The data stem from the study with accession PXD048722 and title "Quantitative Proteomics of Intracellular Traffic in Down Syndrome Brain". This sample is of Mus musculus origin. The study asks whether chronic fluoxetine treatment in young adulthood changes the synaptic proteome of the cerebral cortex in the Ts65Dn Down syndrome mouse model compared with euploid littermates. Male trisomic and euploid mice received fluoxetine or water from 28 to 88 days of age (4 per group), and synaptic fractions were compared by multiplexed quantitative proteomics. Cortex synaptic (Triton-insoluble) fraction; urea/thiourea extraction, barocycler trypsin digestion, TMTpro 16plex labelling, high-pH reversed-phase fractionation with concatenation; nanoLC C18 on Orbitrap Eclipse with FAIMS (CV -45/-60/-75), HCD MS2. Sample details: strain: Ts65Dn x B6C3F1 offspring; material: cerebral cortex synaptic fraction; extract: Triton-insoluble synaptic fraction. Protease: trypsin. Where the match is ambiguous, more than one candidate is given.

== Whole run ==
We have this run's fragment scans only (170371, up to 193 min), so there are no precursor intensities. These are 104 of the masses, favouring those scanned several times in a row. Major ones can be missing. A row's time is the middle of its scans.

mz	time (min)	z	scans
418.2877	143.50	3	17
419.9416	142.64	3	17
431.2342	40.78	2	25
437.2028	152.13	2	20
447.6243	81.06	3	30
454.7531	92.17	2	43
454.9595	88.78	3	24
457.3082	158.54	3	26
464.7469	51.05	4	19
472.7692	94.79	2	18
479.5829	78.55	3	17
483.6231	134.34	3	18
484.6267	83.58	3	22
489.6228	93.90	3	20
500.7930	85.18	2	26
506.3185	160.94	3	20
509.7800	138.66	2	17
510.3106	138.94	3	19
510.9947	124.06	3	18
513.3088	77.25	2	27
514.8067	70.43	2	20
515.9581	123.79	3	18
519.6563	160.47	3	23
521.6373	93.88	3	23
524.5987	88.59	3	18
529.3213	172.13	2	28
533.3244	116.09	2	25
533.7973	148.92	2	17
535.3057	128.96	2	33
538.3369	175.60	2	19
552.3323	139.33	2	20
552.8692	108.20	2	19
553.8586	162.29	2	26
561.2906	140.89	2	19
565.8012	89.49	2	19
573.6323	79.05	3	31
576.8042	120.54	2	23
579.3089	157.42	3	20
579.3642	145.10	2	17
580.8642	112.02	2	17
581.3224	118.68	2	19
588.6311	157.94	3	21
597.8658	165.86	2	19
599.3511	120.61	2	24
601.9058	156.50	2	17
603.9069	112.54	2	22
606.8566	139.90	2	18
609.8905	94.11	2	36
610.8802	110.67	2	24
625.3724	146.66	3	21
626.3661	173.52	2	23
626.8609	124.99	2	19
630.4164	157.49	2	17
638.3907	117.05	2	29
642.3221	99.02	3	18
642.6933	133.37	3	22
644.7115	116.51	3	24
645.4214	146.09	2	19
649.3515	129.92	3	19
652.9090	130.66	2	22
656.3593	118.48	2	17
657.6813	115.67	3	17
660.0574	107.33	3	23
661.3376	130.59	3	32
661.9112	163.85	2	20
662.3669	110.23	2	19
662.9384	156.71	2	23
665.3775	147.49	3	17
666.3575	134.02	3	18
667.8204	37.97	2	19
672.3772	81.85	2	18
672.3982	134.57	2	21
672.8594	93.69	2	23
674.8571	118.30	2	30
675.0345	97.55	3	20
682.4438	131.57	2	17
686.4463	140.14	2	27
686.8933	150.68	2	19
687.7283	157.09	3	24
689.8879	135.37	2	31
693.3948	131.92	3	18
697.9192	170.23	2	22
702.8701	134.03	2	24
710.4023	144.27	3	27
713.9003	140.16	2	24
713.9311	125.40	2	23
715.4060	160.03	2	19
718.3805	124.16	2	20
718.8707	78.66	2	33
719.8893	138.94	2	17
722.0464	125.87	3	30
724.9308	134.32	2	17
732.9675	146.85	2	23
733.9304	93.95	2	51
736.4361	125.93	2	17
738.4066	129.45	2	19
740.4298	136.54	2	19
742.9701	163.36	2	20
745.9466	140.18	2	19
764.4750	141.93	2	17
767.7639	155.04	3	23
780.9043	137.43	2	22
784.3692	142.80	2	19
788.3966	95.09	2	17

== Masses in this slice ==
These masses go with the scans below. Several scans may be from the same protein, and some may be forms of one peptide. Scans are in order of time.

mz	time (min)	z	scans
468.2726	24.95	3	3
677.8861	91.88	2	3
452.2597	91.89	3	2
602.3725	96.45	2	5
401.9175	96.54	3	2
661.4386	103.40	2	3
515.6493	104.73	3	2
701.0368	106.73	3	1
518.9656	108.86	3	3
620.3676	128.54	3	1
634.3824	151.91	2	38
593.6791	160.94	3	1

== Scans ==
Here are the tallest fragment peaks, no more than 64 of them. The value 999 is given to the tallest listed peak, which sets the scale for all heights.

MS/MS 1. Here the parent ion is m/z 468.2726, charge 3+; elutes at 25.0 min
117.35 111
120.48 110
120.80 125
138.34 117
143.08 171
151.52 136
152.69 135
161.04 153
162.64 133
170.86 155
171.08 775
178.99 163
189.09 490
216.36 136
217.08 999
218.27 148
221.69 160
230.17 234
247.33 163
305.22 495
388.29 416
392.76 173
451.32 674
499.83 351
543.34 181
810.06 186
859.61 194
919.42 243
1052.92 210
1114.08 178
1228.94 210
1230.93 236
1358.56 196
Proposed sequence: [Acetyl]-SSESSK[TMTpro]K[TMTpro]
Probability: 85%
Source protein: THO complex subunit 5 homolog (Thoc5, Q8BKT7) (or a close relative)
Ion assignments:
a2	189.09
b2	217.08
whole tag	305.22
y1	451.32

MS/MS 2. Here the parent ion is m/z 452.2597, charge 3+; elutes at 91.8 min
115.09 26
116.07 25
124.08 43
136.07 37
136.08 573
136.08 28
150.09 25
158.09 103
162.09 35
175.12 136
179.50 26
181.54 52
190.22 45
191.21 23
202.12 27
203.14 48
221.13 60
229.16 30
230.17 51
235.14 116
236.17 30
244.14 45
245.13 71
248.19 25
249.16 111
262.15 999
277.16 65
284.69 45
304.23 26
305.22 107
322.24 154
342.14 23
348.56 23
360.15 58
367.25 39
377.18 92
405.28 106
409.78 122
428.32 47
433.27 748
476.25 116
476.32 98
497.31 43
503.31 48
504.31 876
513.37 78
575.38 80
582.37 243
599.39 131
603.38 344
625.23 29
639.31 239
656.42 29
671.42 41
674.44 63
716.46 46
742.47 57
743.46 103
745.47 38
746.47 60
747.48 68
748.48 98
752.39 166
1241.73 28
Proposed sequence: [TMTpro]-QAVLYVDSR
Probability: 99%
Source protein: Ketimine reductase mu-crystallin (Crym, O54983)
Ion assignments:
Y immonium	136.08
y1-NH3	158.09
y1	175.12
y2-H2O	244.14
y2-NH3	245.13
int. LY-CO	249.16
y2	262.15
int. LY	277.16
whole tag	305.22
y3-NH3	360.15
y3	377.18
a1	405.28
b1	433.27
y4	476.25
a2	476.32
b2	504.31
a3	575.38
b3	603.38
y5	639.31
b4	716.46
y6	752.39

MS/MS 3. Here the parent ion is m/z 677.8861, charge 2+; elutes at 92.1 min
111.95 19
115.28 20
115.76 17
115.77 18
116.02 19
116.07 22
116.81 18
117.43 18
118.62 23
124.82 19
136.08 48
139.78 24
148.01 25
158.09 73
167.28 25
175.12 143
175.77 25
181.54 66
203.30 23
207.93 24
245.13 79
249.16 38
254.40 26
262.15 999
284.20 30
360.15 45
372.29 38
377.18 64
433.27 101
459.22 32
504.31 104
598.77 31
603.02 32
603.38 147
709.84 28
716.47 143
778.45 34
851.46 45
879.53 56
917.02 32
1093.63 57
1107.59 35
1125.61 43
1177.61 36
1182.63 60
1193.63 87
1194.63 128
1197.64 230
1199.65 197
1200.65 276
The same neutral mass as scan 2, at another charge and at about the same time. Shared peaks include that scan's b1, b2, b3, b4, y1, y2 and y3.
Proposed sequence: [TMTpro]-QAVLYVDSR
Probability: 99%
Source protein: Ketimine reductase mu-crystallin (Crym, O54983)
Ion assignments:
Y immonium	136.08
y1-NH3	158.09
y1	175.12
y2-NH3	245.13
y2	262.15
int. AVL	284.20
y3-NH3	360.15
y3	377.18
b1	433.27
y4-NH3	459.22
b2	504.31
b3	603.38
b4	716.47
y7	851.46
b5	879.53
b7	1093.63

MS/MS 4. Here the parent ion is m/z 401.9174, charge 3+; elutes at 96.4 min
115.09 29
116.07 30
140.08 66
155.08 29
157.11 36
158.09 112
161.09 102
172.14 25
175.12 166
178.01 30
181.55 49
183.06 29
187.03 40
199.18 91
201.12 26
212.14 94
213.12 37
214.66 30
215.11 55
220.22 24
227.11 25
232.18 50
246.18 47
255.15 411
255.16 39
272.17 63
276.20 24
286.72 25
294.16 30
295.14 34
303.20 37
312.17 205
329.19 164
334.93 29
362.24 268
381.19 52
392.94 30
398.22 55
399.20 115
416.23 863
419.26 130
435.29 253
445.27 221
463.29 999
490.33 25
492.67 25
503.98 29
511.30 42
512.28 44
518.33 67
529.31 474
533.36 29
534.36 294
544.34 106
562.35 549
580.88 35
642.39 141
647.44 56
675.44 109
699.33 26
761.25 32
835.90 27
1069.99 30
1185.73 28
Proposed sequence: [TMTpro]-GTVLLSGPR
Probability: 99%
Source protein: Large ribosomal subunit protein eL18 (Rpl18, P35980)
Ion assignments:
int. GP	155.08
y1-H2O	157.11
y1-NH3	158.09
y1	175.12
int. TV	201.12
y2-NH3	255.15
y2	272.17
y3-NH3	312.17
y3	329.19
b1	362.24
y4-H2O	398.22
y4-NH3	399.20
y4	416.23
a2	435.29
b2-H2O	445.27
b2	463.29
y5-H2O	511.30
y5-NH3	512.28
y5	529.31
a3	534.36
b3-H2O	544.34
b3	562.35
y6	642.39
a4	647.44
b4	675.44

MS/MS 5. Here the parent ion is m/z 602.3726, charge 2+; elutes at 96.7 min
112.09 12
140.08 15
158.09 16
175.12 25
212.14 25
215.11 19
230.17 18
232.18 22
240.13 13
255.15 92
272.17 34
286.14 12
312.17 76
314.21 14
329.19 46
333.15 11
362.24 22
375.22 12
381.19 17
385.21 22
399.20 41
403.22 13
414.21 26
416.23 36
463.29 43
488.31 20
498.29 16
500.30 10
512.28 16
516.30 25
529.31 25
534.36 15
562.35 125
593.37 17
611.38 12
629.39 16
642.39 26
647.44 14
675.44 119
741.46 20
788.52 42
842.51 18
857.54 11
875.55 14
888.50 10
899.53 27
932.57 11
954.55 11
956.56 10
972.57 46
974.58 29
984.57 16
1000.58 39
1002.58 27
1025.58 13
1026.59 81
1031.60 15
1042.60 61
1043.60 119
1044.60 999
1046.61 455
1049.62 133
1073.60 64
The same neutral mass as scan 4, in a different charge state and at about the same time. Recurring here: scan 4's b3, b4, y1, y2, y3, y4, y5 and y6.
Proposed sequence: [TMTpro]-GTVLLSGPR
Probability: 99%
Source protein: Large ribosomal subunit protein eL18 (Rpl18, P35980)
Ion assignments:
R-NH3 immonium	112.09
y1-NH3	158.09
y1	175.12
y2-NH3	255.15
y2	272.17
y3-NH3	312.17
int. TVL	314.21
y3	329.19
b1	362.24
y4-NH3	399.20
y4	416.23
b2	463.29
y5-NH3	512.28
y5	529.31
a3	534.36
b3	562.35
precursor-H2O 2+	593.37
y6	642.39
a4	647.44
b4	675.44
y7	741.46
b5	788.52
y8	842.51
b6-H2O	857.54
b6	875.55
b7	932.57

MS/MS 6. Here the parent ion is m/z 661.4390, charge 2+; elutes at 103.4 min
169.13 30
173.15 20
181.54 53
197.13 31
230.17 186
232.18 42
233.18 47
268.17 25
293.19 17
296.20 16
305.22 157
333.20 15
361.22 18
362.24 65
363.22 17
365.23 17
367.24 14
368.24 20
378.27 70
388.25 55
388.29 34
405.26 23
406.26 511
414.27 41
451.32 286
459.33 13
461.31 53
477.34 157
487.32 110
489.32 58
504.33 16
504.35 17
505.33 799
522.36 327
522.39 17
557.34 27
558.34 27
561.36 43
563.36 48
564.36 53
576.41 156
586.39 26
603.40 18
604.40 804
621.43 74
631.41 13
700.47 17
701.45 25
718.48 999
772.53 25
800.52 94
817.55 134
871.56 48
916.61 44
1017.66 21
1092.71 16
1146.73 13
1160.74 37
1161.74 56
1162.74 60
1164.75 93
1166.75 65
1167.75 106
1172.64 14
Proposed sequence: [TMTpro]-TVVPVAK[TMTpro]
Probability: 99%
Source protein: Ketimine reductase mu-crystallin (Crym, O54983)
Ion assignments:
int. VP-CO	169.13
int. VP	197.13
int. PVA	268.17
int. VVP	296.20
whole tag	305.22
int. VPVA	367.24
a1	378.27
b1	406.26
y1	451.32
a2	477.34
b2-H2O	487.32
y2-H2O	504.35
b2	505.33
y2	522.36
a3	576.41
b3-H2O	586.39
b3	604.40
y3	621.43
y4-H2O	700.47
b4	701.45
y4	718.48
a5	772.53
b5	800.52
y5	817.55
b6	871.56
y6	916.61

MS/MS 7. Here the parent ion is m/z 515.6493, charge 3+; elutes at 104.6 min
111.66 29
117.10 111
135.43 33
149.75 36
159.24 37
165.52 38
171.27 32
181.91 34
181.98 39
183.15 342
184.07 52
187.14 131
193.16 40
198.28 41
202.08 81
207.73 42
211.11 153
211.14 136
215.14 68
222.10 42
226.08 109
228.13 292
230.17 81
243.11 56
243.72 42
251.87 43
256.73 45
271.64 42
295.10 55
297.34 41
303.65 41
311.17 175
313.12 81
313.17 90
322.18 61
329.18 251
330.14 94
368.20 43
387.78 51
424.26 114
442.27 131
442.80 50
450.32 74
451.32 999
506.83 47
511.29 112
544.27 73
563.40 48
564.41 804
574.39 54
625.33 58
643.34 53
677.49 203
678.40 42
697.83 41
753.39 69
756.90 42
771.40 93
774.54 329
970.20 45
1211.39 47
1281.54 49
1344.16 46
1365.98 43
Proposed sequence: VQTLSNQPLLK[TMTpro]
Probability: 99%
Source protein: Cell cycle and apoptosis regulator protein 2 (Ccar2, Q8VDP4)
Ion assignments:
int. PL-CO	183.15
int. SN-H2O	184.07
int. TL-CO	187.14
int. SN	202.08
b2-NH3	211.11
int. PL	211.14
int. TL	215.14
b2	228.13
int. NQ	243.11
b3-H2O	311.17
b3	329.18
int. SNQ	330.14
y4 2+	387.78
b4-H2O	424.26
b4	442.27
y1	451.32
b5-H2O	511.29
y2	564.41
b6-H2O	625.33
b6	643.34
y3	677.49
b7-H2O	753.39
b7	771.40
y4	774.54

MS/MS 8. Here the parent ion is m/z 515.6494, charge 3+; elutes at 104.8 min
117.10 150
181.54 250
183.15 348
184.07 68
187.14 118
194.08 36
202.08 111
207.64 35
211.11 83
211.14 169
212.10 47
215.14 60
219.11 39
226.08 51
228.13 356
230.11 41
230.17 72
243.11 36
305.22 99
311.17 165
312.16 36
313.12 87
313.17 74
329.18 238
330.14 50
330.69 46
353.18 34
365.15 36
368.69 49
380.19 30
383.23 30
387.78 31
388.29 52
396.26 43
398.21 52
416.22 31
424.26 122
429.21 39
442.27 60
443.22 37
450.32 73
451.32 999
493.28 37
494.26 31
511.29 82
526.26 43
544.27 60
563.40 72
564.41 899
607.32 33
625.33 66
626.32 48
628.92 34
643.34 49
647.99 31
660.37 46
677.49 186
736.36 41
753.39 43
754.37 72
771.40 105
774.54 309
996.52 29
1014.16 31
Same precursor as scan 7 and at about the same time. Shared peaks include scan 7's b4, b6, b7, y1, y2, y3, y4 and y4 2+.
Proposed sequence: VQTLSNQPLLK[TMTpro]
Probability: 99%
Source protein: Cell cycle and apoptosis regulator protein 2 (Ccar2, Q8VDP4)
Ion assignments:
int. PL-CO	183.15
int. SN-H2O	184.07
int. TL-CO	187.14
int. SN	202.08
b2-NH3	211.11
int. PL	211.14
int. QT-H2O	212.10
int. TL	215.14
b2	228.13
int. QT	230.11
int. NQ	243.11
whole tag	305.22
b3-H2O	311.17
b3-NH3	312.16
b3	329.18
int. SNQ	330.14
y4 2+	387.78
int. TLSN	416.22
b4-H2O	424.26
b4	442.27
int. LSNQ	443.22
y1	451.32
b5-H2O	511.29
y2	564.41
b6-H2O	625.33
b6-NH3	626.32
b6	643.34
y3	677.49
b7-H2O	753.39
b7-NH3	754.37
b7	771.40
y4	774.54

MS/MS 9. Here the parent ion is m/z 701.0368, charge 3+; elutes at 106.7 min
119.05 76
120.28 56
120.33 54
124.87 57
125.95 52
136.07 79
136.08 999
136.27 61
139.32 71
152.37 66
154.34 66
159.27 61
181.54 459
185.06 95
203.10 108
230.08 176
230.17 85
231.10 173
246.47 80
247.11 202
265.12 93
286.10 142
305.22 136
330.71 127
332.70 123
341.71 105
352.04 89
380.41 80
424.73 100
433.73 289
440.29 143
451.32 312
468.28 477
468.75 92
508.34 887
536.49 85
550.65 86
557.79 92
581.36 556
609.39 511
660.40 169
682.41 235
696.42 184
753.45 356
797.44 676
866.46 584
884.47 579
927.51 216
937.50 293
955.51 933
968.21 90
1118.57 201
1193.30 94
Proposed sequence: [TMTpro]-YLTDSAYTEGSTGK[TMTpro]
Probability: 99%
Source protein: Transient receptor potential cation channel subfamily V member 2 (Trpv2, Q9WTR1)
Ion assignments:
Y immonium	136.08
int. TE-CO	203.10
int. TE	231.10
int. YT-H2O	247.11
int. YT	265.12
whole tag	305.22
a1	440.29
y1	451.32
b1	468.28
y2	508.34
b2	581.36
y3	609.39
b3	682.41
y4	696.42
y5	753.45
b4	797.44
b5-H2O	866.46
b5	884.47
a6	927.51
b6-H2O	937.50
b6	955.51
b7	1118.57

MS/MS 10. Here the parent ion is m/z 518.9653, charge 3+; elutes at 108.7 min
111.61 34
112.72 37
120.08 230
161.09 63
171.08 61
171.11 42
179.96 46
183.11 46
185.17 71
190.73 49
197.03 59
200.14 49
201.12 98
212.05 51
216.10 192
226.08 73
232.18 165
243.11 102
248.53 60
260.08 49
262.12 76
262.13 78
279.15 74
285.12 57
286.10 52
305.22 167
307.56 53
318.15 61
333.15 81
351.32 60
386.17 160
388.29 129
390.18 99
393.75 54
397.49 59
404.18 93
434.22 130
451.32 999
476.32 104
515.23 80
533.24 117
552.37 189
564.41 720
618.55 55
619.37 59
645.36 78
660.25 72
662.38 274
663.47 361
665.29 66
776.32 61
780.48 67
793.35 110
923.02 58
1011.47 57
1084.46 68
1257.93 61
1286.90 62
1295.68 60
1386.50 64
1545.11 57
Proposed sequence: TNSTFNQVVLK[TMTpro]
Probability: 99%
Source protein: Large ribosomal subunit protein eL18 (Rpl18, P35980)
Ion assignments:
F immonium	120.08
b2	216.10
int. NQ	243.11
int. FN	262.12
b3-H2O	285.12
b3-NH3	286.10
whole tag	305.22
b4-H2O	386.17
int. FNQ	390.18
b4	404.18
y1	451.32
b5-H2O	533.24
y2	564.41
y3	663.47
b6	665.29
b7-NH3	776.32
b7	793.35

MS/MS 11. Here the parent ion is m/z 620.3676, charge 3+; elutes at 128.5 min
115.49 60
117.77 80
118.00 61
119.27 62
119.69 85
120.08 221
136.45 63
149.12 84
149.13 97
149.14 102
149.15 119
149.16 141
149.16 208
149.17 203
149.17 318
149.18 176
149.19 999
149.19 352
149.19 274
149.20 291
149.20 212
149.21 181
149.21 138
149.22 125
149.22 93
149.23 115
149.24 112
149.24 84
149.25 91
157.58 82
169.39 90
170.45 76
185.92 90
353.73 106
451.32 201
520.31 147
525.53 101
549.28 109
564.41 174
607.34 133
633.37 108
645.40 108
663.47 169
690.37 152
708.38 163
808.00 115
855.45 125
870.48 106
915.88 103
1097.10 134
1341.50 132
Relative to scan 10, the neutral mass is about 304.21 Da heavier. Shared peaks include scan 10's y1, y2 and y3. Shifted by that mass: scan 10's b2 to 520.31, b4 to 708.38.
Proposed sequence: [TMTpro]-TNSTFNQVVLK[TMTpro]
Probability: 99%
Source protein: Large ribosomal subunit protein eL18 (Rpl18, P35980)
Ion assignments:
F immonium	120.08
y1	451.32
b2	520.31
y2	564.41
b3	607.34
y3	663.47
b4-H2O	690.37
b4	708.38
b5	855.45

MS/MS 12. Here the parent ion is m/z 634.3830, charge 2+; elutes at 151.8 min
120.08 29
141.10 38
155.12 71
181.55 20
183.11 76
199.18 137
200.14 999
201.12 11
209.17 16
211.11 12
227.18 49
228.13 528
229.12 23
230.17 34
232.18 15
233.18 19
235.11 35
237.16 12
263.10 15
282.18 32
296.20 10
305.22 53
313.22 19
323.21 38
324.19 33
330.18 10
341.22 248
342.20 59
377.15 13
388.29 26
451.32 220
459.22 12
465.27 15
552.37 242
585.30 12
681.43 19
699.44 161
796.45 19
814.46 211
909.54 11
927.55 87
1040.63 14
Proposed sequence: unknown

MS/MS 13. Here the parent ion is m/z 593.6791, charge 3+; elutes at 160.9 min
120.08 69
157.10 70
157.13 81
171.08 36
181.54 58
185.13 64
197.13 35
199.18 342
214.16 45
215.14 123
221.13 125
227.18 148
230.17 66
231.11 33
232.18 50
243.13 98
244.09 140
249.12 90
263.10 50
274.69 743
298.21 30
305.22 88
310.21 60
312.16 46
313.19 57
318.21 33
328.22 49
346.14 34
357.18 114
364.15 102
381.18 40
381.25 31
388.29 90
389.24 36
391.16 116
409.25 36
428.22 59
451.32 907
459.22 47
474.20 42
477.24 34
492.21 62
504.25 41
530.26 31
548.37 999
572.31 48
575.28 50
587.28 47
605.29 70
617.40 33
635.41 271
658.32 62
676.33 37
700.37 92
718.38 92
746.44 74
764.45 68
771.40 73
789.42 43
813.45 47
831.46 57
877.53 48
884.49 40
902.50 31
Proposed sequence: ILTFDQLALESPK[TMTpro]
Probability: 99%
Source protein: Large ribosomal subunit protein eL18 (Rpl18, P35980)
Ion assignments:
F immonium	120.08
int. LA-CO	157.13
int. LA	185.13
int. LT-H2O	197.13
a2	199.18
int. LT	215.14
int. TF-CO	221.13
b2	227.18
int. TF-H2O	231.11
int. LE	243.13
int. DQ	244.09
int. TF	249.12
int. FD	263.10
y2 2+	274.69
int. LAL	298.21
whole tag	305.22
b3-H2O	310.21
int. QLA	313.19
y3 2+	318.21
b3	328.22
int. TFD-H2O	346.14
int. DQL	357.18
int. TFD	364.15
int. FDQ	391.16
int. DQLA	428.22
y1	451.32
int. LTFD	477.24
int. TFDQ	492.21
int. FDQL	504.25
y2	548.37
b5-H2O	572.31
y3-H2O	617.40
y3	635.41
b6-H2O	700.37
b6	718.38
y4-H2O	746.44
y4	764.45
b7-H2O	813.45
b7	831.46
y5	877.53
b8-H2O	884.49
b8	902.50

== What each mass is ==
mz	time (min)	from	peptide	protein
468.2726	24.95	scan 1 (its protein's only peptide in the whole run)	[Acetyl]-SSESSK[TMTpro]K[TMTpro]	Thoc5 (or a close relative) (rests on one peptide)
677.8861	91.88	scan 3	[TMTpro]-QAVLYVDSR	Crym
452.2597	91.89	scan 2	[TMTpro]-QAVLYVDSR	Crym
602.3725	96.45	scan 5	[TMTpro]-GTVLLSGPR	Rpl18
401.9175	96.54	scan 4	[TMTpro]-GTVLLSGPR	Rpl18
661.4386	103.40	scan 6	[TMTpro]-TVVPVAK[TMTpro]	Crym
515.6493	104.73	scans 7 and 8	VQTLSNQPLLK[TMTpro]	Ccar2
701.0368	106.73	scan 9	[TMTpro]-YLTDSAYTEGSTGK[TMTpro]	Trpv2
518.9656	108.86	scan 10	TNSTFNQVVLK[TMTpro]	Rpl18
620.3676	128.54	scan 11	[TMTpro]-TNSTFNQVVLK[TMTpro]	Rpl18
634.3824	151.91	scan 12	unknown	-
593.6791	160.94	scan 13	ILTFDQLALESPK[TMTpro]	Rpl18

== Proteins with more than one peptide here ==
- Scans 2, 3 and 6: 2 peptides of Ketimine reductase mu-crystallin (Crym, O54983). These scans cover residues 48-54 and 242-250 of its 313 residues.
- Scans 4, 5, 10, 11 and 13: 3 peptides of Large ribosomal subunit protein eL18 (Rpl18, P35980). These scans cover residues 39-49, 120-132 and 135-143 of its 188 residues.